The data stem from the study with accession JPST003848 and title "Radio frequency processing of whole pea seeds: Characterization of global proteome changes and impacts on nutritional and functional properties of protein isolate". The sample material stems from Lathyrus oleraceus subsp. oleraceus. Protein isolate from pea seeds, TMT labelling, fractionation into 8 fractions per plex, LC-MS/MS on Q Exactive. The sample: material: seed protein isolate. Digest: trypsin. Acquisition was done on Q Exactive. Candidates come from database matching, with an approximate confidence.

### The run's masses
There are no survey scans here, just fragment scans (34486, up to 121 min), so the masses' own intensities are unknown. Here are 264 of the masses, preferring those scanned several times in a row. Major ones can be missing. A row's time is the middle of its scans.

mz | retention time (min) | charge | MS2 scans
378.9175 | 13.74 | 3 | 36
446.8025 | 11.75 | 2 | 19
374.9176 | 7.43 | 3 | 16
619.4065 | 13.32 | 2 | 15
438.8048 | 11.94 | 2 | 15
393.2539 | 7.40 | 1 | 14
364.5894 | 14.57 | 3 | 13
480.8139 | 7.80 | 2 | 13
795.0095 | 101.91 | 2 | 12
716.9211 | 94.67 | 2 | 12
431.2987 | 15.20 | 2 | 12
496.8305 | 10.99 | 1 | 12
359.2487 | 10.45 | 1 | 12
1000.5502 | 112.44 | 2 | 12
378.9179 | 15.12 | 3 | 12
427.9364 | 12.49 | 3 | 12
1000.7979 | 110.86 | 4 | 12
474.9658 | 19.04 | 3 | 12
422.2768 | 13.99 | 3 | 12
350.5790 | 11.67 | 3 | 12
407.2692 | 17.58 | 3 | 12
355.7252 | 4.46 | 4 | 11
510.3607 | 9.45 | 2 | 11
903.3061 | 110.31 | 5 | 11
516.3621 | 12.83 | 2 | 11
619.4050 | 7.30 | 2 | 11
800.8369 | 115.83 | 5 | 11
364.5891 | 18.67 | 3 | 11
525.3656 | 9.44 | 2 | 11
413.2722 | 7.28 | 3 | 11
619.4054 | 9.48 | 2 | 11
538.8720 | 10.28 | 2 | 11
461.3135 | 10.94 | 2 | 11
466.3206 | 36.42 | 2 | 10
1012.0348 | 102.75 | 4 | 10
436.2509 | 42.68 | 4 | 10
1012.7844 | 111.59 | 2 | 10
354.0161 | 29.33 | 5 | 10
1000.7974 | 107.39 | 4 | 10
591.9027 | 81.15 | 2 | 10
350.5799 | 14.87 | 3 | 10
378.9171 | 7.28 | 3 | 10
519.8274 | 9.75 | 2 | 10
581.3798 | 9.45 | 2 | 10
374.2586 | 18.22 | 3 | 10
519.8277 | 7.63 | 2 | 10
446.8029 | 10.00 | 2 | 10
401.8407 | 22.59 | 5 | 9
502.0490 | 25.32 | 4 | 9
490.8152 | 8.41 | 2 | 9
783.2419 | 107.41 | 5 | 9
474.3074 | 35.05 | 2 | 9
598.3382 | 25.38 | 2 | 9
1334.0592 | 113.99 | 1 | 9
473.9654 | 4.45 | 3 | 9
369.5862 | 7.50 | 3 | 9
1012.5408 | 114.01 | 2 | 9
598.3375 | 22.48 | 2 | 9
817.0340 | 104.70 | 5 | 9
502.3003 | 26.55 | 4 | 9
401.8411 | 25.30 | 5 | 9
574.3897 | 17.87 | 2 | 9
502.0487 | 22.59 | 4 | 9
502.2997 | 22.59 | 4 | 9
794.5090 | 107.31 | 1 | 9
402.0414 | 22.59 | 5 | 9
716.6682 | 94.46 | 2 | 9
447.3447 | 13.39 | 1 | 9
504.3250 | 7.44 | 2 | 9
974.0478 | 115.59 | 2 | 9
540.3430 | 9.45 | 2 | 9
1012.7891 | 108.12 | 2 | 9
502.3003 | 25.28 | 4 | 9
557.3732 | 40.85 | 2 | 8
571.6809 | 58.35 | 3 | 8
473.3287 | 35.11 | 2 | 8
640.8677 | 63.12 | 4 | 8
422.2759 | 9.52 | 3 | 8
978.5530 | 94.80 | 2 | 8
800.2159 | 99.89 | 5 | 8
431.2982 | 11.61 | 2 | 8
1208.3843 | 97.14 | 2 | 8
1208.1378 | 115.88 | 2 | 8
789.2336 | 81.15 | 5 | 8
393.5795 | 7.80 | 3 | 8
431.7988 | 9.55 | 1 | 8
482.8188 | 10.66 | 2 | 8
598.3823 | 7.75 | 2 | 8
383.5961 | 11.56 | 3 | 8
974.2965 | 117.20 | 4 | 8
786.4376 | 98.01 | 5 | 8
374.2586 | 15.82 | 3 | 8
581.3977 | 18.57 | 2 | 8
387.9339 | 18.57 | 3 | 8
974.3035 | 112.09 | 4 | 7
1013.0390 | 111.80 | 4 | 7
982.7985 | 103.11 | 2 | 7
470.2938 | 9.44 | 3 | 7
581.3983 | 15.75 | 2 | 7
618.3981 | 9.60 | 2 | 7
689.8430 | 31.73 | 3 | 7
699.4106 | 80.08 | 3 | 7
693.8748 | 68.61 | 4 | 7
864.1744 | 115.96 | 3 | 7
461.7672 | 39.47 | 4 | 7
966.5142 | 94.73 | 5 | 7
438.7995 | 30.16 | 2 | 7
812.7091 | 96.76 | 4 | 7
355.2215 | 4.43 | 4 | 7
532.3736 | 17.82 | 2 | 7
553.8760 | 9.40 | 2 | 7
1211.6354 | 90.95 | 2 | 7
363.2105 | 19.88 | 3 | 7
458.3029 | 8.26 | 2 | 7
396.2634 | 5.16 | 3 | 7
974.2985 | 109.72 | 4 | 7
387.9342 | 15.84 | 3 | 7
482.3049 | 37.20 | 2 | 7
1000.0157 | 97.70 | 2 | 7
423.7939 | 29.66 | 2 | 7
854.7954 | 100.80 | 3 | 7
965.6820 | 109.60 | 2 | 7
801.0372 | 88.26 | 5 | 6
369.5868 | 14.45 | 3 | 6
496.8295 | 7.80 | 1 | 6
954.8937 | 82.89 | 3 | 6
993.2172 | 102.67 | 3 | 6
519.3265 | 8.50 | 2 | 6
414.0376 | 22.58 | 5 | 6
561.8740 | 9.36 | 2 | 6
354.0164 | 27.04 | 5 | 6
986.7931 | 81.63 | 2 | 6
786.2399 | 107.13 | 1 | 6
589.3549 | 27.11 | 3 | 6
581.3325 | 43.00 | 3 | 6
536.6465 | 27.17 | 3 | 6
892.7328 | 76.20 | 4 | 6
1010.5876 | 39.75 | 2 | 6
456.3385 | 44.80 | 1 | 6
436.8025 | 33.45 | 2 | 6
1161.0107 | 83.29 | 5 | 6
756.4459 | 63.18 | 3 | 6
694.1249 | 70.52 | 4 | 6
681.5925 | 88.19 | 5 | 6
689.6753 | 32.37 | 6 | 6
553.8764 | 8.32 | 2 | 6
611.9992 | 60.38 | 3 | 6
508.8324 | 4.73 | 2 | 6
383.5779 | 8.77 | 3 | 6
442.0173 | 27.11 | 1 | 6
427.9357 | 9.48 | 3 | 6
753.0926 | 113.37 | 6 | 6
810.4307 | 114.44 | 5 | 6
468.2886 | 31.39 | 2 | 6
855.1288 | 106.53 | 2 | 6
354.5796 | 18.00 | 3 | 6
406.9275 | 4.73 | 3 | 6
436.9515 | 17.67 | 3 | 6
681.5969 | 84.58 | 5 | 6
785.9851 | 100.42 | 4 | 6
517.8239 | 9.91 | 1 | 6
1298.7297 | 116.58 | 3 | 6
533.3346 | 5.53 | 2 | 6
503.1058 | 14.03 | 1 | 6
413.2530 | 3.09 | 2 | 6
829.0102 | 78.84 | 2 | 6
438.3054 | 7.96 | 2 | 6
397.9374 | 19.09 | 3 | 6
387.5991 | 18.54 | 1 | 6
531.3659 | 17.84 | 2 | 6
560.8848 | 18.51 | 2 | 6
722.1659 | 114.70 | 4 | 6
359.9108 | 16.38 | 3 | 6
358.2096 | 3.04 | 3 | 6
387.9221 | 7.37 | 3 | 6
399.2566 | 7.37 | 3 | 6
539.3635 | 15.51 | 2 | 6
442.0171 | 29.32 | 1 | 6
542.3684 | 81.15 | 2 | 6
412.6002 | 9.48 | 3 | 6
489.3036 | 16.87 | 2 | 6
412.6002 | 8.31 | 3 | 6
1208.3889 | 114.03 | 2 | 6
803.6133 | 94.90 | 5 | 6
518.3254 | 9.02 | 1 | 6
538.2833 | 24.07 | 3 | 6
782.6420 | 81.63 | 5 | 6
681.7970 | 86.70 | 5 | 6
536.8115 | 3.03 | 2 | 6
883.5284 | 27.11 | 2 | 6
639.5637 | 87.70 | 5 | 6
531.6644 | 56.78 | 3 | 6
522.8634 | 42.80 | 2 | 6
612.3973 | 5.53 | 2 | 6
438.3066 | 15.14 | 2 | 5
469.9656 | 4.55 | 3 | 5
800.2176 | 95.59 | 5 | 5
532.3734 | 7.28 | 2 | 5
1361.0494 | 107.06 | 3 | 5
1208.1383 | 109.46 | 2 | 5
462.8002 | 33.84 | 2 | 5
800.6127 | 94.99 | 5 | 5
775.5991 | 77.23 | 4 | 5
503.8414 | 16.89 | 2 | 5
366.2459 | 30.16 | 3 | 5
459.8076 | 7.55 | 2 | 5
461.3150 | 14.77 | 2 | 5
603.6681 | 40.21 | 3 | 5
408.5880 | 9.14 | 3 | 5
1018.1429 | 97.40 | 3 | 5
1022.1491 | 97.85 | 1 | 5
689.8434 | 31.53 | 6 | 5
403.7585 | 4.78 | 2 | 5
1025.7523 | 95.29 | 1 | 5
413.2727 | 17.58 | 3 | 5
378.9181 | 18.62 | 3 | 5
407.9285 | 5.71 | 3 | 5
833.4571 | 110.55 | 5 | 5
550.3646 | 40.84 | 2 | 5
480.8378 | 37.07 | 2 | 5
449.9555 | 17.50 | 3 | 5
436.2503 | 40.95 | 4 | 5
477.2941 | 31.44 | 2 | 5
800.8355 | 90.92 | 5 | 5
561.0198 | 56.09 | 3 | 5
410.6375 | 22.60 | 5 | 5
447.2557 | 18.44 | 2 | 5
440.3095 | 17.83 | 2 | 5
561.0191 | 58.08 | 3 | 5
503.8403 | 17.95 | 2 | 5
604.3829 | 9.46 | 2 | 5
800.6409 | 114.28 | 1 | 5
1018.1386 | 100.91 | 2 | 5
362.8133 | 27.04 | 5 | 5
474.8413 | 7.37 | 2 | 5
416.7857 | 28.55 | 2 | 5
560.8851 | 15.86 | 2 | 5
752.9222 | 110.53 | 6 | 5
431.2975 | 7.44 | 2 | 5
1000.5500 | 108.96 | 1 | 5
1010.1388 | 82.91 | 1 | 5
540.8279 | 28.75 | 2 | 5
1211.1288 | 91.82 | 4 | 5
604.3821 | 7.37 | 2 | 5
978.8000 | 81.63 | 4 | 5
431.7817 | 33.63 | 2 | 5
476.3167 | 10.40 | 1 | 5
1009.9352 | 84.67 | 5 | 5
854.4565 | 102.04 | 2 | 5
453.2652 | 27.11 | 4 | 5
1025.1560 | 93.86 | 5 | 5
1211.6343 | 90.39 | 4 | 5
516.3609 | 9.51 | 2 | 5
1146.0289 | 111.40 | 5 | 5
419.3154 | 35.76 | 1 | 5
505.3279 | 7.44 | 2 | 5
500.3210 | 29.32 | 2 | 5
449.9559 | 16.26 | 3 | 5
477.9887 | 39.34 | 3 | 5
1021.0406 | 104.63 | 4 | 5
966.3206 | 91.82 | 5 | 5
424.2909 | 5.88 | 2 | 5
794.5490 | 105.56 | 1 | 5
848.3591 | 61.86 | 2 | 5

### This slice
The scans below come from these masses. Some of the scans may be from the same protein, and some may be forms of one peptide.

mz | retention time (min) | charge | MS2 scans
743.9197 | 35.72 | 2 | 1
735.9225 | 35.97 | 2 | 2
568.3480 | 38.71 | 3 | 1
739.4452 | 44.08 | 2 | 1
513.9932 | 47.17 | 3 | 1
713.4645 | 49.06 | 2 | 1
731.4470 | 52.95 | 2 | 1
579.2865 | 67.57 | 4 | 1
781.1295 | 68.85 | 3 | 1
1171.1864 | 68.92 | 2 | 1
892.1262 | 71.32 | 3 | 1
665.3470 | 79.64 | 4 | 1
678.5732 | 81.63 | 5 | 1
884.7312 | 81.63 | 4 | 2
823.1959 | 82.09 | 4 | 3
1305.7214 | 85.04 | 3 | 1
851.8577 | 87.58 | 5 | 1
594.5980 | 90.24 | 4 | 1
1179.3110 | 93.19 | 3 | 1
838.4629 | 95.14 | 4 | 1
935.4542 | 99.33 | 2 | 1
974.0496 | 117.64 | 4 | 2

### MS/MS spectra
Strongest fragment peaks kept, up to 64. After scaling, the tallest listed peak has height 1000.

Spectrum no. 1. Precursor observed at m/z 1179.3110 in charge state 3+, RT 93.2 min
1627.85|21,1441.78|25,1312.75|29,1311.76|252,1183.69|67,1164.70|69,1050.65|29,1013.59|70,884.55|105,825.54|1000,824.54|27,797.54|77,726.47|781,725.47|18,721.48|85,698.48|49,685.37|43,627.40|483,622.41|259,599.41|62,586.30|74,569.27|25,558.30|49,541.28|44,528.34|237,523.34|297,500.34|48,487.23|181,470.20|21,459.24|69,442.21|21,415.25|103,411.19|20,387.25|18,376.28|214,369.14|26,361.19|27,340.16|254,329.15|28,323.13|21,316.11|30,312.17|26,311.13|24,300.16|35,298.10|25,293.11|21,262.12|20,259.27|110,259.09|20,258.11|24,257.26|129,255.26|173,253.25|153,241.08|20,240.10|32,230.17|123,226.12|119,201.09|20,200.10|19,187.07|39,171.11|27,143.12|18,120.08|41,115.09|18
Fragment ions: y1 +K(+229.16) 376.28, y2 +F 523.34, y3 +V 622.41, y4 +V 721.48, y5 +Y 884.55, y6 +E 1013.59, y8 +GL 1183.69, y10 +EE 1441.78, y12 +GE 1627.85, b2 +(+229.16)-GQ 415.25, b3 +L 528.34, b4 +V 627.40, b5 +V 726.47, b6 +V 825.54, b8 +PQ 1050.65, b9 +N 1164.70, b10 +F 1311.76, a2 387.25, a3 500.34, a4 599.41, a5 698.48, a6 797.54, VA-CO internal 143.12, VA internal 171.11, GE internal 187.07, QA internal 200.10, AE internal 201.09, PQ internal 226.12, EQ-H2O internal 240.10, EE-H2O internal 241.08, EQ internal 258.11, EE internal 259.09, NF internal 262.12, EY internal 293.11, GEE-H2O internal 298.10, VAE internal 300.16, AEQ-H2O internal 311.13, GEE internal 316.11, AEQ internal 329.15, PQN internal 340.16, NFV internal 361.19, PQNF internal 487.23, PQNFV internal 586.30, PQNFVV internal 685.37, imm. F 120.08, cleaved tag 230.17
Ranked matches:
- (+229.16)-GQLVVVPQNFVVAEQAGEEEGLEYVVFK(+229.16) (prob. 99%)
Source protein: Legumin J (LEGJ, P05692) (or a close relative)

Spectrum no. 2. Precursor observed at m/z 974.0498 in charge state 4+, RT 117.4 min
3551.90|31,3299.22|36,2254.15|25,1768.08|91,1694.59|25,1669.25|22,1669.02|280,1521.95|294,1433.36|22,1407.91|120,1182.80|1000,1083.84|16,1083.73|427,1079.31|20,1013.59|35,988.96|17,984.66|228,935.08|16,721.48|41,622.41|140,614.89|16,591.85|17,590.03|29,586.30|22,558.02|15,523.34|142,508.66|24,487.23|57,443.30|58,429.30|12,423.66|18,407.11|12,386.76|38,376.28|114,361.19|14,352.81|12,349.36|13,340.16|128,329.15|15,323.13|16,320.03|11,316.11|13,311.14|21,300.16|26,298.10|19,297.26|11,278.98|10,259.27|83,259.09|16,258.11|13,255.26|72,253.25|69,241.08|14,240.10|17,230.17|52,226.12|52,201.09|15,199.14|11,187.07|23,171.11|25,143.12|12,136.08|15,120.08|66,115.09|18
Relative to scan 1, this peptide measures about 357.26 Da heavier. Recurring here: that scan's y1, y2, y3, y4 and y6. Moved by the same mass: scan 1's b4 to 984.66 (b5 here), b5 to 1083.73 (b6 here), b6 to 1182.80 (b7 here), b8 to 1407.91 (b9 here), b9 to 1521.95 (b10 here).
Fragment ions: y1 +K(+229.16) 376.28, y2 +F 523.34, y3 +V 622.41, y4 +V 721.48, y6 +EY 1013.59, b3^2 +(+229.16)-K(+229.16)GQ 386.76, b4^2 +L 443.30, b5 +V 984.66, b6 +V 1083.73, b7 +V 1182.80, b9 +PQ 1407.91, b10 +N 1521.95, b11 +F 1669.02, b12 +V 1768.08, VA-CO internal 143.12, VA internal 171.11, GE internal 187.07, VV internal 199.14, AE internal 201.09, PQ internal 226.12, EQ-H2O internal 240.10, EE-H2O internal 241.08, EQ internal 258.11, EE internal 259.09, GEE-H2O internal 298.10, VAE internal 300.16, AEQ-H2O internal 311.14, GEE internal 316.11, AEQ internal 329.15, PQN internal 340.16, NFV internal 361.19, PQNF internal 487.23, PQNFV internal 586.30, imm. F 120.08, imm. Y 136.08, cleaved tag 230.17
Ranked matches:
- (+229.16)-K(+229.16)GQLVVVPQNFVVAEQAGEEEGLEYVVFK(+229.16) (prob. 99%)
Source protein: Legumin J (LEGJ, P05692) (or a close relative)

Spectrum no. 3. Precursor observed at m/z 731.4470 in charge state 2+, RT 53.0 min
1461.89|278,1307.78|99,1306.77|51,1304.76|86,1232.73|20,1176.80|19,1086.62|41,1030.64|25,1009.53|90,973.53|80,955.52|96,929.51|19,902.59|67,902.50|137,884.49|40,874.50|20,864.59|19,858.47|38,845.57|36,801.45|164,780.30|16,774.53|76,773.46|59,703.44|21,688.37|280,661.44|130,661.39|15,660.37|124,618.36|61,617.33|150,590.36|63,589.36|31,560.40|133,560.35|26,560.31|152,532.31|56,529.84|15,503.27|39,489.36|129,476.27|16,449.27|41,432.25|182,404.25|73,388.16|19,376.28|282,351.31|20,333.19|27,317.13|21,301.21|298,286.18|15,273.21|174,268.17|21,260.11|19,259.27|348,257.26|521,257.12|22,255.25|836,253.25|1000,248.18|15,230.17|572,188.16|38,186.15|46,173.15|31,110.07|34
Fragment ions: y1 +K(+229.16) 376.28, y2 +I 489.36, y3 +A 560.40, y4 +T 661.44, y5 +L 774.53, y6 +A 845.57, y7 +G 902.59, y8 +Q 1030.64, b1 +(+229.16)-A 301.21, b2 +M 432.25, b3 +Q 560.31, b4 +G 617.33, b5 +A 688.37, b6 +L 801.45, b7 +T 902.50, b8 +A 973.53, b9 +I 1086.62, b7-H2O 884.49, b8-H2O 955.52, a1 273.21, a2 404.25, a3 532.31, a5 660.37, a6 773.46, a7 874.50, parent 1461.89, QGA internal 257.12, ALT-H2O internal 268.17, ALT internal 286.18, MQG internal 317.13, MQGA internal 388.16, cleaved tag 230.17
Ranked matches:
- (+229.16)-AMQGALTAIK(+229.16) (prob. 99%)
Source protein: Isocitrate lyase (KIW84_036285, A0A9D4Y472)

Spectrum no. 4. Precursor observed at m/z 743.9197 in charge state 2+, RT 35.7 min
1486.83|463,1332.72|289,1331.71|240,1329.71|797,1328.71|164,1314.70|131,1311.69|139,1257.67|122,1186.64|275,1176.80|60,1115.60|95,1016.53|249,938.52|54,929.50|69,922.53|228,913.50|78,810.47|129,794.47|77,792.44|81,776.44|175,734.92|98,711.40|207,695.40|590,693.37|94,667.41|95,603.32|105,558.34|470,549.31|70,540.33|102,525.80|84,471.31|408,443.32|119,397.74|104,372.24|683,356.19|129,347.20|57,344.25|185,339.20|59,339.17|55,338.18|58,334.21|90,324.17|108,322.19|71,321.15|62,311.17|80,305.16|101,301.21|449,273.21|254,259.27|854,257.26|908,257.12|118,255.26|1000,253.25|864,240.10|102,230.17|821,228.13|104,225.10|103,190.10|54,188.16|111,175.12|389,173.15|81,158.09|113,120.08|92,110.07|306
Fragment ions: -
Ranked matches: unknown

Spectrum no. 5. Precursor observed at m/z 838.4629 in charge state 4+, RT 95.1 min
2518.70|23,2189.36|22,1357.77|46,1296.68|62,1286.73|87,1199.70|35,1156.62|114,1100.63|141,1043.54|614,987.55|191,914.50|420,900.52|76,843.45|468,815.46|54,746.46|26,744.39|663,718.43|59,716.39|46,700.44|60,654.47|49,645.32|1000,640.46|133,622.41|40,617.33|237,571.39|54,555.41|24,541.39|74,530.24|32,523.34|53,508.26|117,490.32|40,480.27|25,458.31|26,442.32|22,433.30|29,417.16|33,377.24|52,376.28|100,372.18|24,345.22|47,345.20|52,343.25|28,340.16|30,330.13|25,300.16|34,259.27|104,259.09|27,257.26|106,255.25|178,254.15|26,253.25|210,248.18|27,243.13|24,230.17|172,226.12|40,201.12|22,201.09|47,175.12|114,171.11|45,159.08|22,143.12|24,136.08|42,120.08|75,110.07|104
Against scan 1, this peptide measures about 185.09 Da lighter. The peaks in common include that scan's y1, y2 and y3. Shifted by that mass: scan 1's b3 to 343.25 (b1 here), b4 to 442.32 (b2 here), b5 to 541.39 (b3 here), b6 to 640.46 (b4 here).
Fragment ions: y1 +K(+229.16) 376.28, y2 +F 523.34, y3 +V 622.41, b1 +(+229.16)-L 343.25, b2 +V 442.32, b3 +V 541.39, b4 +V 640.46, imm. F 120.08, imm. Y 136.08, cleaved tag 230.17
Ranked matches:
- (+229.16)-LVVVPQNFVVAEQAGEEEGLEYVVFK(+229.16) (prob. 85%)
- something unlisted (prob. 15%)
Source protein: Legumin J (LEGJ, P05692) (or a close relative)

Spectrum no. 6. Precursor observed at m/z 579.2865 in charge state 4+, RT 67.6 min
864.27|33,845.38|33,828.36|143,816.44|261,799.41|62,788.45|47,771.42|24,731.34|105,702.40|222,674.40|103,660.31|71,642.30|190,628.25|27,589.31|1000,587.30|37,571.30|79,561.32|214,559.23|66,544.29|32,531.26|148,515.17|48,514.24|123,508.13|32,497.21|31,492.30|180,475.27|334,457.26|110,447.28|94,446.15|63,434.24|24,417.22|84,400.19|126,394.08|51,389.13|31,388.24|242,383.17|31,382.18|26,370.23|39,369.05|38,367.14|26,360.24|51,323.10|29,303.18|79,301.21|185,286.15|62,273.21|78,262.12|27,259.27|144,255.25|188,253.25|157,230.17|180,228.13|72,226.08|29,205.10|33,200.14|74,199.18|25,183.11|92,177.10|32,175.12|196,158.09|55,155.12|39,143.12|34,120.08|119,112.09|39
Fragment ions: y1 +R 175.12, y2 +Q 303.18, y3 +N 417.22, y6 +ATI 702.40, y1-NH3 158.09, y2-NH3 286.15, y3-NH3 400.19, imm. R-NH3 112.09, cleaved tag 230.17
Ranked matches:
- [+229.1629]-VEGTNNVYALGDC[+45.9877]ATINQR as its M+1 isotope (prob. 60%)
- something unlisted (prob. 40%)
Source protein: NADH:ubiquinone reductase (non-electrogenic) (KIW84_072824, A0A9D4ZVP5), if the peptide is right

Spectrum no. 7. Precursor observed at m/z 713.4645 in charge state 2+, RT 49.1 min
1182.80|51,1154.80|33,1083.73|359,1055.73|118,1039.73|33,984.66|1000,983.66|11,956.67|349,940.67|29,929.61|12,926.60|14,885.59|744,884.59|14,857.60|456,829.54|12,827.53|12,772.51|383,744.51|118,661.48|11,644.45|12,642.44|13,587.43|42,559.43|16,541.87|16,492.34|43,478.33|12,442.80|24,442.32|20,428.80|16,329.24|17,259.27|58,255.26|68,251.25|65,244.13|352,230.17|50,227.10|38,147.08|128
Compared with scan 2, the neutral mass is about 2467.26 Da lighter. Recurring here: that scan's b5, b6 and b7.
Fragment ions: y1 +Q 147.08, y2 +P 244.13, b1 +(+229.16)-K(+229.16) 587.43, b2 +G 644.45, b3 +Q 772.51, b4 +L 885.59, b5 +V 984.66, b6 +V 1083.73, b7 +V 1182.80, y2-NH3 227.10, a1 559.43, a3 744.51, a4 857.60, a5 956.67, a6 1055.73, a7 1154.80, cleaved tag 230.17
Ranked matches:
- (+229.16)-K(+229.16)GQLVVVPQ (prob. 99%)
Source protein: Legumin J (LEGJ, P05692) (or a close relative)

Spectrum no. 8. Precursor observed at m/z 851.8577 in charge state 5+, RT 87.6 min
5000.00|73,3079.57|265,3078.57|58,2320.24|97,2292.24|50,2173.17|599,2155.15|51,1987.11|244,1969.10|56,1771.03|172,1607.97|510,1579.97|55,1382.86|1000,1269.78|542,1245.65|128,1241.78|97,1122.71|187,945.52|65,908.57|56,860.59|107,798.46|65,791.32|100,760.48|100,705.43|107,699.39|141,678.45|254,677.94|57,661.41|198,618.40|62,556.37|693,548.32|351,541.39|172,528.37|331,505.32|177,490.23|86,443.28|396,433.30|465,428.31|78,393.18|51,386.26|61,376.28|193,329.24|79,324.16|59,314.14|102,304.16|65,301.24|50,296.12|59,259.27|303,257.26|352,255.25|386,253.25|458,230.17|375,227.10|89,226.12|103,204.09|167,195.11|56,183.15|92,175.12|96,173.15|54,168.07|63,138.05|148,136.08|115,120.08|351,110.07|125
Fragment ions: y1 +R 175.12, y2 +E 304.16, y21 3079.57, b1 +(+229.16)-V 329.24, b2 +G 386.26, b3 +G 443.28, b4 +I 556.37, a1 301.24, a4 528.37, imm. F 120.08, imm. Y 136.08, cleaved tag 230.17
Ranked matches:
- (+229.16)-VGGIPPPESLPSFEEIK(+229.16)EIVGFNDYYK(+229.16)EEER (prob. 90%)
Source protein: Isocitrate lyase (KIW84_036285, A0A9D4Y472)

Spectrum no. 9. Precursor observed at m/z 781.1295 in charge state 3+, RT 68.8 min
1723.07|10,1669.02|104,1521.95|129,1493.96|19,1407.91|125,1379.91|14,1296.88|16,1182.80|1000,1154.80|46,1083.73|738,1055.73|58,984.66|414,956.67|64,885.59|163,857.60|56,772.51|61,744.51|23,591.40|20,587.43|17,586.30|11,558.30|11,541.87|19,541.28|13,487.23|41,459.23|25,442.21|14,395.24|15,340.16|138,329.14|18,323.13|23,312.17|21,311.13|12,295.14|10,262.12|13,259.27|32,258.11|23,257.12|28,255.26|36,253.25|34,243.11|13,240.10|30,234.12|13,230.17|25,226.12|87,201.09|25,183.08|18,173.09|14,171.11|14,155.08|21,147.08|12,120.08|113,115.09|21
Against scan 7, the neutral mass is about 915.45 Da heavier. Shared peaks include that scan's b1, b3, b4, b5, b6 and b7.
Fragment ions: y2 +AG 147.08, b1 +(+229.16)-K(+229.16) 587.43, b3 +GQ 772.51, b4 +L 885.59, b5 +V 984.66, b6 +V 1083.73, b7 +V 1182.80, b9 +PQ 1407.91, b10 +N 1521.95, b11 +F 1669.02, y3-H2O 257.12, y3-NH3 258.11, a3 744.51, a4 857.60, a5 956.67, a6 1055.73, a7 1154.80, a9 1379.91, a10 1493.96, VA internal 171.11, AE-CO internal 173.09, AE-H2O internal 183.08, AE internal 201.09, PQ internal 226.12, NF-CO internal 234.12, QN internal 243.11, NF internal 262.12, AEQ-H2O internal 311.13, AEQ internal 329.14, PQN internal 340.16, PQNF internal 487.23, PQNFV internal 586.30, imm. F 120.08, cleaved tag 230.17
Ranked matches:
- (+229.16)-K(+229.16)GQLVVVPQNFVVAEQAG (prob. 99%)
Source protein: Legumin J (LEGJ, P05692) (or a close relative)

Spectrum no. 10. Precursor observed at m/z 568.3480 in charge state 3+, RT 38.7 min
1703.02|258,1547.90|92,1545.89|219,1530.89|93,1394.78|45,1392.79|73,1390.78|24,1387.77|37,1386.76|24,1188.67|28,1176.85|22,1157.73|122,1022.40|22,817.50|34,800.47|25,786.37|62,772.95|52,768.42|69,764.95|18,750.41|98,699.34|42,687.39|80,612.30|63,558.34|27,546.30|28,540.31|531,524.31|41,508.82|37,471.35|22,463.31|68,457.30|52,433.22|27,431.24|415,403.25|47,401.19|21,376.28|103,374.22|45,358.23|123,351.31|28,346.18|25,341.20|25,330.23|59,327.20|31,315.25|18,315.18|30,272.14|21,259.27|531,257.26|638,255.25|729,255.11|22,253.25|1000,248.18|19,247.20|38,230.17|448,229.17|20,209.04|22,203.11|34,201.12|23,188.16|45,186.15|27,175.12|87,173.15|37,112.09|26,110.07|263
Fragment ions: y1 +R 175.12, y3 +GN 346.18, y4 +S 433.22, y5 +L 546.30, y7^2 +LK(+229.16) 508.82, b1 +(+229.16)-Q 358.23, b2 +V 457.30, b3 +T 558.34, b4 +E 687.39, b5 +L 800.47, b6 +K(+229.16) 1157.73, b10^2 764.95, y2-NH3 272.14, a1 330.23, parent 1703.02, imm. R-NH3 112.09, cleaved tag 230.17
Ranked matches:
- (+229.16)-QVTELK(+229.16)LSGNR (prob. 90%)
Source protein: Legumin J (LEGJ, P05692) (or a close relative)

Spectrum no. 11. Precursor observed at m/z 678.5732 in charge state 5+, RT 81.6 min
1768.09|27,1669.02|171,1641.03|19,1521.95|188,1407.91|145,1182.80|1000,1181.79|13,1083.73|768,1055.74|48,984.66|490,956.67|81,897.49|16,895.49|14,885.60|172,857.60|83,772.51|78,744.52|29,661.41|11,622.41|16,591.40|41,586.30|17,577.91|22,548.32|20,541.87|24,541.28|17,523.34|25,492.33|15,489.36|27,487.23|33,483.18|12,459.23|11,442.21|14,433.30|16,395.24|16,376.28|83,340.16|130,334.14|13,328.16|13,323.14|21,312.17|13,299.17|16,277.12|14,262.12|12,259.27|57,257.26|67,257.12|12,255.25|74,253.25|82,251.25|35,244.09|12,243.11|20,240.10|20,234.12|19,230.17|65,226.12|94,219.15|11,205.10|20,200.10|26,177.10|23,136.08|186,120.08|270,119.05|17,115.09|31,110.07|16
Compared with scan 2, this peptide measures about 504.34 Da lighter. Shared peaks include scan 2's b5, b6, b7, b9, b10, b11 and b12.
Fragment ions: b3 +(+229.16)-K(+229.16)GQ 772.51, b4 +L 885.60, b5 +V 984.66, b6 +V 1083.73, b7 +V 1182.80, b9 +PQ 1407.91, b10 +N 1521.95, b11 +F 1669.02, b12 +V 1768.09, a3 744.52, a4 857.60, a5 956.67, a6 1055.74, a11 1641.03, QA internal 200.10, PQ internal 226.12, NF-CO internal 234.12, QN internal 243.11, QAG internal 257.12, NF internal 262.12, GQL internal 299.17, PQN internal 340.16, PQNF internal 487.23, PQNFV internal 586.30, imm. F 120.08, imm. Y 136.08, cleaved tag 230.17
Ranked matches:
- (+229.16)-K(+229.16)GQLVVVPQNFVVAEQAGEEEGLEYVV (prob. 90%)
Source protein: Legumin J (LEGJ, P05692) (or a close relative)

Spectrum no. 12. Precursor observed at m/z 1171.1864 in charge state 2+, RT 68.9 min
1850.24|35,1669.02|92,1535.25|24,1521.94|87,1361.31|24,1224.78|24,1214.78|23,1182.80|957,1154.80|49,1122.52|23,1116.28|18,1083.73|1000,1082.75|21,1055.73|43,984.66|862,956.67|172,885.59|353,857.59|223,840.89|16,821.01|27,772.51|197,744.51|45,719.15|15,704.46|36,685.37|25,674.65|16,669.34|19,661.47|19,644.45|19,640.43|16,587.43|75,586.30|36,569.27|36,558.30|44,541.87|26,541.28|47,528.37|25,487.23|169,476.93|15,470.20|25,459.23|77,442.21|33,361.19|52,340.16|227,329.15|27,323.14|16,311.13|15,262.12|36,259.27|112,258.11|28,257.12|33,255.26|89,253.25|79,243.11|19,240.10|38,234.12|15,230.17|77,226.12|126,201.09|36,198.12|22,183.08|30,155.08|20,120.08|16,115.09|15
The same neutral mass as scan 9, at another charge and at about the same time. Shared peaks include that scan's b1, b3, b4, b5, b6, b7, b10 and b11.
Fragment ions: b1 +(+229.16)-K(+229.16) 587.43, b2 +G 644.45, b3 +Q 772.51, b4 +L 885.59, b5 +V 984.66, b6 +V 1083.73, b7 +V 1182.80, b9^2 +PQ 704.46, b10 +N 1521.94, b11 +F 1669.02, y3-H2O 257.12, y3-NH3 258.11, a3 744.51, a4 857.59, a5 956.67, a6 1055.73, a7 1154.80, AE-H2O internal 183.08, PQ-CO internal 198.12, AE internal 201.09, PQ internal 226.12, NF-CO internal 234.12, QN internal 243.11, NF internal 262.12, AEQ-H2O internal 311.13, AEQ internal 329.15, PQN internal 340.16, NFV internal 361.19, PQNF internal 487.23, PQNFV internal 586.30, PQNFVV internal 685.37, imm. F 120.08, cleaved tag 230.17
Ranked matches:
- (+229.16)-K(+229.16)GQLVVVPQNFVVAEQAG (prob. 99%)
Source protein: Legumin J (LEGJ, P05692) (or a close relative)

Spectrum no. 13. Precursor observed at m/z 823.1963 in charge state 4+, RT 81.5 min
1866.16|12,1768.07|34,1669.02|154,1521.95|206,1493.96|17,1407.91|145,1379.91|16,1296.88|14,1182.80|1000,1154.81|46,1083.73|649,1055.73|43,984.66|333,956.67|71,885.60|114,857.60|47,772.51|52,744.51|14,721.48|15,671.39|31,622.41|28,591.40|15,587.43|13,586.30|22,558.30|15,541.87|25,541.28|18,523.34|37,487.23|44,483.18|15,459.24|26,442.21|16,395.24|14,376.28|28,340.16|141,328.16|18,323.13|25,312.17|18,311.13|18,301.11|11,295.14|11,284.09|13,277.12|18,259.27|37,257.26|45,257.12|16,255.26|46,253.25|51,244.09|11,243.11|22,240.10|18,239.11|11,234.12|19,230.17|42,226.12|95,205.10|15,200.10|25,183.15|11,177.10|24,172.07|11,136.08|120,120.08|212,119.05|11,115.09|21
Relative to scan 11, this peptide measures about 99.07 Da lighter. The peaks in common include scan 11's b4, b5, b6, b7, b9, b10, b11 and b12.
Fragment ions: b1 +(+229.16)-K(+229.16) 587.43, b3 +GQ 772.51, b4 +L 885.60, b5 +V 984.66, b6 +V 1083.73, b7 +V 1182.80, b9 +PQ 1407.91, b10 +N 1521.95, b11 +F 1669.02, b12 +V 1768.07, a3 744.51, a4 857.60, a5 956.67, a6 1055.73, a7 1154.81, a9 1379.91, a10 1493.96, QA internal 200.10, PQ internal 226.12, QN internal 243.11, QAG internal 257.12, PQN internal 340.16, PQNF internal 487.23, PQNFV internal 586.30, imm. F 120.08, imm. Y 136.08, cleaved tag 230.17
Ranked matches:
- (+229.16)-K(+229.16)GQLVVVPQNFVVAEQAGEEEGLEYV (prob. 90%)
Source protein: Legumin J (LEGJ, P05692) (or a close relative)

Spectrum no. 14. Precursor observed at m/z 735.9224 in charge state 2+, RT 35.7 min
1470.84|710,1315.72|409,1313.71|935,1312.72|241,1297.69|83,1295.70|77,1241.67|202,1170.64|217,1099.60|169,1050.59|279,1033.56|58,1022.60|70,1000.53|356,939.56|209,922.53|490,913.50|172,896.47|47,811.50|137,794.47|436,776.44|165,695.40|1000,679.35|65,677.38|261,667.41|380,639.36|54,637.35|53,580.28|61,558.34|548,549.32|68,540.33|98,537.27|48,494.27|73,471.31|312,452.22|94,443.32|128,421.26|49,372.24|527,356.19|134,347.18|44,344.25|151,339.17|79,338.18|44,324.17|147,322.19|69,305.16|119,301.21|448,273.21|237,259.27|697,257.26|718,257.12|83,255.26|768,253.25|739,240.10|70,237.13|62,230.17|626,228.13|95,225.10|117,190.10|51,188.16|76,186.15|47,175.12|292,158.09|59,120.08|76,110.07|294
Fragment ions: y1 +R 175.12, y2 +F 322.19, y3 +V 421.26, y4 +Q 549.32, y5 +Q 677.38, y6 +V 776.44, y7 +H 913.50, y8 +S 1000.53, y9 +V 1099.60, y10 +A 1170.64, b1 +(+229.16)-A 301.21, b2 +A 372.24, b3 +V 471.31, b4 +S 558.34, b5 +H 695.40, b6 +V 794.47, b7 +Q 922.53, b8 +Q 1050.59, y1-NH3 158.09, y2-NH3 305.16, y7-NH3 896.47, b4-H2O 540.33, b8-NH3 1033.56, a1 273.21, a2 344.25, a3 443.32, a5 667.41, a8 1022.60, parent 1470.84, SH internal 225.10, VQ internal 228.13, HV internal 237.13, QQ internal 257.12, VSH internal 324.17, VQQ internal 356.19, SHVQ internal 452.22, imm. H 110.07, imm. F 120.08, cleaved tag 230.17
Ranked matches:
- (+229.16)-AAVSHVQQVFR (prob. 99%)
Source protein: Legumin J (LEGJ, P05692)

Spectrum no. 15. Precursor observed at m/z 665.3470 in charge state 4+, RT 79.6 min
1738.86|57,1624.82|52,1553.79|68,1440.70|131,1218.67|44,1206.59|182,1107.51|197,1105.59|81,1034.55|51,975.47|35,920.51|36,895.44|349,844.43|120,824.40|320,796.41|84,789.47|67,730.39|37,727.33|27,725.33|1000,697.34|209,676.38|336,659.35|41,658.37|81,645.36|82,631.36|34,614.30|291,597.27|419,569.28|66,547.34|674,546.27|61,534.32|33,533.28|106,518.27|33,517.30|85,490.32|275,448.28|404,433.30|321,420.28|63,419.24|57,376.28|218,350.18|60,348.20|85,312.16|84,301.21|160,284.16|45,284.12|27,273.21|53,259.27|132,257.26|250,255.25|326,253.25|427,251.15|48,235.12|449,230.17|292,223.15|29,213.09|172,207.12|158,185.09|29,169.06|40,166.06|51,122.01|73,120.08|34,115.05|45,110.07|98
Fragment ions: y1 +K[+229.1629] 376.28, y2 +G 433.30, y3 +G 490.32, y4 +G 547.34, y5 +E 676.38, y6 +L 789.47, y7 +M 920.51, y8 +N 1034.55, y9 +A 1105.59, y10 +L 1218.67, y17^3 645.36, b1 +[+229.1629]-A 301.21, b2 +F 448.28, b3 +C[+45.9877] 597.27, b4 +Q 725.33, b5 +V 824.40, b6 +A 895.44, b8 +PD 1107.51, b9 +V 1206.59, b11 +PH 1440.70, b12 +L 1553.79, b13 +A 1624.82, b14 +N 1738.86, y5-H2O 658.37, y5-NH3 659.35, b7-NH3 975.47, a1 273.21, a2 420.28, a3 569.28, a4 697.34, a5 796.41, GG internal 115.05, PD-CO internal 185.09, PH-CO internal 207.12, PD internal 213.09, HL-CO internal 223.15, PH internal 235.12, HL internal 251.15, APD internal 284.12, PDV internal 312.16, PHL internal 348.20, PHLA internal 419.24, PHLAN internal 533.28, PDVPH internal 546.27, imm. H 110.07, imm. F 120.08, cleaved tag 230.17
Ranked matches:
- [+229.1629]-AFC[+45.9877]QVAPDVPHLANMLEGGGK[+229.1629] (prob. 90%)
Source protein: Isocitrate lyase (KIW84_036285, A0A9D4Y472)

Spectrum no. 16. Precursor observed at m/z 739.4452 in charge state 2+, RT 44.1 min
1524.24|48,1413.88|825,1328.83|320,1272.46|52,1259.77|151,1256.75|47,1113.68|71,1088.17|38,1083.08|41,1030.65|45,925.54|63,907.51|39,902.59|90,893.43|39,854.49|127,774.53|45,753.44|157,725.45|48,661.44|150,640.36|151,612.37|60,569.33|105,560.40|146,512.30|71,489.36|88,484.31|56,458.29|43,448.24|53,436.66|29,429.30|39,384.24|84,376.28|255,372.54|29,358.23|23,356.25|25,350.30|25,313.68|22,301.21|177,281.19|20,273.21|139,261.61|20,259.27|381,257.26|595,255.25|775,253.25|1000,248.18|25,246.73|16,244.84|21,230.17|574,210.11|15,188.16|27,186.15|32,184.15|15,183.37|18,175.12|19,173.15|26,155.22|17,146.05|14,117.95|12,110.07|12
Against scan 3, the neutral mass is about 16.00 Da heavier. The peaks in common include that scan's b1, y1, y2, y3, y4, y5, y7 and y8. Shifted by that mass: scan 3's b2 to 448.24.
Fragment ions: y1 +K(+229.16) 376.28, y2 +I 489.36, y3 +A 560.40, y4 +T 661.44, y5 +L 774.53, y7 +GA 902.59, y8 +Q 1030.65, b1 +(+229.16)-A 301.21, b2 +M(+15.99) 448.24, y9-CH4SO 1113.68, b2-CH4SO 384.24, b3-CH4SO 512.30, b4-CH4SO 569.33, b5-CH4SO 640.36, b6-CH4SO 753.44, b7-CH4SO 854.49, a1 273.21, cleaved tag 230.17
Ranked matches:
- (+229.16)-AM(+15.99)QGALTAIK(+229.16) (prob. 99%)
Source protein: Isocitrate lyase (KIW84_036285, A0A9D4Y472)

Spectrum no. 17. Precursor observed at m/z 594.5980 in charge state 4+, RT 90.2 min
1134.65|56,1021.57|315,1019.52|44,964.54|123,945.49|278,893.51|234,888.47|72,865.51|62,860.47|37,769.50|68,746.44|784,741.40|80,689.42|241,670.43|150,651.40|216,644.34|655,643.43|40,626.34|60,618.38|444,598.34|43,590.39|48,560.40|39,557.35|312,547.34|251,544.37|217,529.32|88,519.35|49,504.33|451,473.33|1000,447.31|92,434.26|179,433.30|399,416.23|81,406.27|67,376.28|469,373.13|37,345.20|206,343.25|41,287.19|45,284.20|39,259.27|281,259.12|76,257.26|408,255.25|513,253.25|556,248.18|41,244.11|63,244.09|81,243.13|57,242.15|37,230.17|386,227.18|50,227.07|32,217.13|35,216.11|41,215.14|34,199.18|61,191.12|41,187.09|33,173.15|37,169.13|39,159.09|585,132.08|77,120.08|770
Fragment ions: y1 +K(+229.16) 376.28, y2 +P 473.33, y3 +A 544.37, y4 +V 643.43, b1 +(+229.16)-G 287.19, b2 +F 434.26, b3 +I 547.34, b4 +A 618.38, b5 +A 689.42, b6 +G 746.44, b7 +F 893.51, b8 +A 964.54, b9 +G 1021.57, b10 +I 1134.65, a2 406.27, a3 519.35, a4 590.39, a7 865.51, II-CO internal 199.18, LE-CO internal 215.14, II internal 227.18, AGI internal 242.15, LE internal 243.13, DQ internal 244.09, GII internal 284.20, EDQ internal 373.13, imm. F 120.08, cleaved tag 230.17
Ranked matches:
- (+229.16)-GFIAAGFAGIILEDQVAPK(+229.16) (prob. 99%)
Source protein: Isocitrate lyase (KIW84_036285, A0A9D4Y472)

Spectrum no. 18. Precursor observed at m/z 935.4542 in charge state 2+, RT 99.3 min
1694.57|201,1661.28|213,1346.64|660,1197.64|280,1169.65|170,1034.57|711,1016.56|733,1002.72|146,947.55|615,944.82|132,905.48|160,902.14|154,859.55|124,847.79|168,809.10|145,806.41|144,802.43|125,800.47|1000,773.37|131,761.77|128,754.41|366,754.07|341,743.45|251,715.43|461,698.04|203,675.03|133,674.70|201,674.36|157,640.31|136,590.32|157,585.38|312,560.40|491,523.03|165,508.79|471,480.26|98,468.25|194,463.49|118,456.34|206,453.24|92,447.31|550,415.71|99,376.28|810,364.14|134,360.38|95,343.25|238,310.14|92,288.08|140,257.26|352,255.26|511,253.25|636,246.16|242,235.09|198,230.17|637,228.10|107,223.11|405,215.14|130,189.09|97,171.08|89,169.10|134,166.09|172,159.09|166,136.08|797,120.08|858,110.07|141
Fragment ions: y1 +F 166.09, y2 +G 223.11, y3 +S 310.14, b1 +[+229.1629]-L 343.25, b2 +I 456.34, b3 +E 585.38, b5 +SA 743.45, b6 +G 800.47, b7 +F 947.55, b8 +S 1034.57, b9 +Y 1197.64, b10 +C[+45.9877] 1346.64, b8-H2O 1016.56, C[+45.9877]IT internal 364.14, imm. F 120.08, imm. Y 136.08, cleaved tag 230.17
Ranked matches:
- [+229.1629]-LIESAGFSYC[+45.9877]ITSGF (prob. 90%)
Source protein: Isocitrate lyase (KIW84_036285, A0A9D4Y472)

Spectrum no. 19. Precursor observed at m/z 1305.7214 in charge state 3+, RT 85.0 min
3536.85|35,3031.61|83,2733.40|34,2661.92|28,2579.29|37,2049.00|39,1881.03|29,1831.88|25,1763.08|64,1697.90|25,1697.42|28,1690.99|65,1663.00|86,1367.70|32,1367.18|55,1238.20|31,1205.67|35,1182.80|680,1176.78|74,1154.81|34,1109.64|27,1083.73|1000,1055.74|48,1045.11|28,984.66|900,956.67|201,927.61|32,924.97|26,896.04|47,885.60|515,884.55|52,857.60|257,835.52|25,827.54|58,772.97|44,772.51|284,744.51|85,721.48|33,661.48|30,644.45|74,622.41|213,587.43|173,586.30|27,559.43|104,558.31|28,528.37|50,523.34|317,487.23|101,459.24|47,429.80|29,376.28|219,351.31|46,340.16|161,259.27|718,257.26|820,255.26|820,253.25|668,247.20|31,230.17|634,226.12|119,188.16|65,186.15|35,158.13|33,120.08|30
Against scan 2, this peptide measures about 21.97 Da heavier. Shared peaks include scan 2's b5, b6, b7, y1, y2, y3 and y4.
Fragment ions: y1 +K(+229.16) 376.28, y2 +F 523.34, y3 +V 622.41, y4 +V 721.48, y5 +Y 884.55, y8 +GLE(+21.98) 1205.67, y14^2 924.97, y16 +AE 2049.00, y22^2 1367.18, b1 +(+229.16)-K(+229.16) 587.43, b2 +G 644.45, b3 +Q 772.51, b4 +L 885.60, b5 +V 984.66, b6 +V 1083.73, b7 +V 1182.80, b24 3031.61, y14-NH3 1831.88, a1 559.43, a3 744.51, a4 857.60, a5 956.67, a6 1055.74, a7 1154.81, PQ internal 226.12, PQN internal 340.16, PQNF internal 487.23, PQNFV internal 586.30, imm. F 120.08, cleaved tag 230.17
Ranked matches:
- (+229.16)-K(+229.16)GQLVVVPQNFVVAEQAGEEEGLEYVVFK(+229.16), carrying a sodium ion in place of a proton (+21.982 Da) at an undetermined site (prob. 90%)
Source protein: Legumin J (LEGJ, P05692) (or a close relative)

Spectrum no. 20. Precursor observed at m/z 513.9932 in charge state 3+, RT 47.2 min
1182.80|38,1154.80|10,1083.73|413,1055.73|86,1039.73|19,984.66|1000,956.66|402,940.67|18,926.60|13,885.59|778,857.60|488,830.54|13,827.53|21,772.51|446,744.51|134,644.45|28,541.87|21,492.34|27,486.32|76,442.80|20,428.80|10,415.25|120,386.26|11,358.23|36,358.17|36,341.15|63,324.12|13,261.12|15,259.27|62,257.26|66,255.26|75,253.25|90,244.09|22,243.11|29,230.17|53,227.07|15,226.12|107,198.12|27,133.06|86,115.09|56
Against scan 7, the neutral mass is about 114.04 Da heavier. The peaks in common include that scan's b2, b3, b4, b5, b6 and b7. Moved by the same mass: that scan's y1 to 261.12 (y2 here), y2 to 358.17 (y3 here).
Fragment ions: y1 +N 133.06, y2 +Q 261.12, y3 +P 358.17, b2 +(+229.16)-K(+229.16)G 644.45, b3 +Q 772.51, b4 +L 885.59, b5 +V 984.66, b6 +V 1083.73, b7 +V 1182.80, y2-H2O 243.11, y2-NH3 244.09, y3-NH3 341.15, a3 744.51, a4 857.60, a5 956.66, a6 1055.73, a7 1154.80, PQ-CO internal 198.12, PQ internal 226.12, cleaved tag 230.17
Ranked matches:
- (+229.16)-K(+229.16)GQLVVVPQN (prob. 99%)
Source protein: Legumin J (LEGJ, P05692) (or a close relative)

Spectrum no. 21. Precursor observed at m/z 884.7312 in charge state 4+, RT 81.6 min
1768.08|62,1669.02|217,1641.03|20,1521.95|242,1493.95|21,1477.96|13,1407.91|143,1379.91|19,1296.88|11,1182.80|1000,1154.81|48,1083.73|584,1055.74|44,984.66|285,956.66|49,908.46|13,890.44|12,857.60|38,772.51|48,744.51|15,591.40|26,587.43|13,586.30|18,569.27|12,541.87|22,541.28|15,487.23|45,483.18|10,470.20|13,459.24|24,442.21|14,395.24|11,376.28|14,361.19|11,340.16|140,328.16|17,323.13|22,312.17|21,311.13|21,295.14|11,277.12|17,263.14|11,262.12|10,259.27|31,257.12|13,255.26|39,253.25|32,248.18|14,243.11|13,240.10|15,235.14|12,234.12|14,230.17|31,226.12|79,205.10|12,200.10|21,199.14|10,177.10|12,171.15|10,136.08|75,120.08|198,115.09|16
Compared with scan 11, this peptide measures about 147.07 Da heavier. Shared peaks include scan 11's b3, b5, b6, b7, b9, b10, b11 and b12.
Fragment ions: b1 +(+229.16)-K(+229.16) 587.43, b3 +GQ 772.51, b5 +LV 984.66, b6 +V 1083.73, b7 +V 1182.80, b9 +PQ 1407.91, b10 +N 1521.95, b11 +F 1669.02, b12 +V 1768.08, a3 744.51, a5 956.66, a6 1055.74, a7 1154.81, a9 1379.91, a10 1493.95, a11 1641.03, VV-CO internal 171.15, VV internal 199.14, QA internal 200.10, PQ internal 226.12, NF-CO internal 234.12, YV-CO internal 235.14, QN internal 243.11, QAG internal 257.12, NF internal 262.12, YV internal 263.14, PQN internal 340.16, NFV internal 361.19, PQNF internal 487.23, PQNFV internal 586.30, imm. F 120.08, imm. Y 136.08, cleaved tag 230.17
Ranked matches:
- (+229.16)-K(+229.16)GQLVVVPQNFVVAEQAGEEEGLEYVVF (prob. 90%)
Source protein: Legumin J (LEGJ, P05692) (or a close relative)

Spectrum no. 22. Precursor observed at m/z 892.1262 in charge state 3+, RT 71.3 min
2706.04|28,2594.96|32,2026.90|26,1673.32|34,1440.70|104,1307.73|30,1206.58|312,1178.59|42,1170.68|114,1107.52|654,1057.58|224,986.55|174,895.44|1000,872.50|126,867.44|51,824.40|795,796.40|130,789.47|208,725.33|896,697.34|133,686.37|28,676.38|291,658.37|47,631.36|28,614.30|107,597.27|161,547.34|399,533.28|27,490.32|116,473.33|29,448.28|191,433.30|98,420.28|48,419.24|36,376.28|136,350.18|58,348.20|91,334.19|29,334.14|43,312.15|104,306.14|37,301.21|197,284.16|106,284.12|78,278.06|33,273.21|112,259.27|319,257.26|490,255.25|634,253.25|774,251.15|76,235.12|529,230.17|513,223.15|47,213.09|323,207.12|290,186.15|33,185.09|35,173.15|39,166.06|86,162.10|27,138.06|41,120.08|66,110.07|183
Against scan 15, the neutral mass is about 16.00 Da heavier. Recurring here: scan 15's b9, b11, y1, y2, y3, y4, y5 and y6.
Fragment ions: y1 +K[+229.1629] 376.28, y2 +G 433.30, y3 +G 490.32, y4 +G 547.34, y5 +E 676.38, y6 +L 789.47, y11^2 686.37, b1 +[+229.1629]-A 301.21, b2 +F 448.28, b3 +C[+45.9877] 597.27, b4 +Q 725.33, b5 +V 824.40, b6 +A 895.44, b8 +PD 1107.52, b9 +V 1206.58, b11 +PH 1440.70, y5-H2O 658.37, y7-CH4SO 872.50, y8-CH4SO 986.55, y9-CH4SO 1057.58, y10-CH4SO 1170.68, y11-CH4SO 1307.73, a1 273.21, a2 420.28, a4 697.34, a5 796.40, a6 867.44, a9 1178.59, PD-CO internal 185.09, PH-CO internal 207.12, PD internal 213.09, HL-CO internal 223.15, PH internal 235.12, HL internal 251.15, C[+45.9877]Q internal 278.06, APD internal 284.12, PDV internal 312.15, VPH internal 334.19, PHL internal 348.20, PHLA internal 419.24, PHLAN internal 533.28, imm. H 110.07, imm. F 120.08, cleaved tag 230.17
Ranked matches:
- [+229.1629]-AFC[+45.9877]QVAPDVPHLANM[+15.9949]LEGGGK[+229.1629] (prob. 90%)
Source protein: Isocitrate lyase (KIW84_036285, A0A9D4Y472)

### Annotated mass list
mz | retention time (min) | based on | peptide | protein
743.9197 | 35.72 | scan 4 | unassigned | -
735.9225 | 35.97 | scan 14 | (+229.16)-AAVSHVQQVFR | LEGJ
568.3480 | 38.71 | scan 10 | (+229.16)-QVTELK(+229.16)LSGNR | LEGJ (or a close relative)
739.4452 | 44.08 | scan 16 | (+229.16)-AM(+15.99)QGALTAIK(+229.16) | Isocitrate lyase (A0A9D4Y472)
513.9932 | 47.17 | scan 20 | (+229.16)-K(+229.16)GQLVVVPQN | LEGJ (or a close relative)
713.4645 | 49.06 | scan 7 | (+229.16)-K(+229.16)GQLVVVPQ | LEGJ (or a close relative)
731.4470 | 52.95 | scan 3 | (+229.16)-AMQGALTAIK(+229.16) | Isocitrate lyase (A0A9D4Y472)
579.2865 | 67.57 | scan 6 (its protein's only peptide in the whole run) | [+229.1629]-VEGTNNVYALGDC[+45.9877]ATINQR as its M+1 isotope (uncertain) | NADH:ubiquinone reductase (non-electrogenic) (A0A9D4ZVP5), if the peptide is right (rests on one peptide)
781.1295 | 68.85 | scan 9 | (+229.16)-K(+229.16)GQLVVVPQNFVVAEQAG | LEGJ (or a close relative)
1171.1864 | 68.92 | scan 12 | (+229.16)-K(+229.16)GQLVVVPQNFVVAEQAG | LEGJ (or a close relative)
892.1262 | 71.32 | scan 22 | [+229.1629]-AFC[+45.9877]QVAPDVPHLANM[+15.9949]LEGGGK[+229.1629] | Isocitrate lyase (A0A9D4Y472)
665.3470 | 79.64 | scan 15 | [+229.1629]-AFC[+45.9877]QVAPDVPHLANMLEGGGK[+229.1629] | Isocitrate lyase (A0A9D4Y472)
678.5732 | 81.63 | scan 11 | (+229.16)-K(+229.16)GQLVVVPQNFVVAEQAGEEEGLEYVV | LEGJ (or a close relative)
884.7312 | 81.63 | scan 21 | (+229.16)-K(+229.16)GQLVVVPQNFVVAEQAGEEEGLEYVVF | LEGJ (or a close relative)
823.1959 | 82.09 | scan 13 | (+229.16)-K(+229.16)GQLVVVPQNFVVAEQAGEEEGLEYV | LEGJ (or a close relative)
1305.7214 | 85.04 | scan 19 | (+229.16)-K(+229.16)GQLVVVPQNFVVAEQAGEEEGLEYVVFK(+229.16), carrying a sodium ion in place of a proton (+21.982 Da) at an undetermined site | LEGJ (or a close relative)
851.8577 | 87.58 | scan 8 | (+229.16)-VGGIPPPESLPSFEEIK(+229.16)EIVGFNDYYK(+229.16)EEER | Isocitrate lyase (A0A9D4Y472)
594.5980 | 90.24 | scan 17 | (+229.16)-GFIAAGFAGIILEDQVAPK(+229.16) | Isocitrate lyase (A0A9D4Y472)
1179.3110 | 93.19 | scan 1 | (+229.16)-GQLVVVPQNFVVAEQAGEEEGLEYVVFK(+229.16) | LEGJ (or a close relative)
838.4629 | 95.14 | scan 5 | (+229.16)-LVVVPQNFVVAEQAGEEEGLEYVVFK(+229.16) | LEGJ (or a close relative)
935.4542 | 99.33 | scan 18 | [+229.1629]-LIESAGFSYC[+45.9877]ITSGF | Isocitrate lyase (A0A9D4Y472)
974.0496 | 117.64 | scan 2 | (+229.16)-K(+229.16)GQLVVVPQNFVVAEQAGEEEGLEYVVFK(+229.16) | LEGJ (or a close relative)

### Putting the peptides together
- Scans 1, 2, 5, 7, 9, 10, 11, 12, 13, 14, 19, 20 and 21: 11 peptides of Legumin J (LEGJ, P05692). These scans cover residues 420-448, 453-463 and 480-490 of its 503 residues. 10 of the peptides could also come from a close relative.
- Scans 3, 8, 15, 16, 17, 18 and 22: 5 peptides of Isocitrate lyase (KIW84_036285, A0A9D4Y472). These scans cover residues 40-54, 109-127, 206-226 and 256-296 of its 305 residues.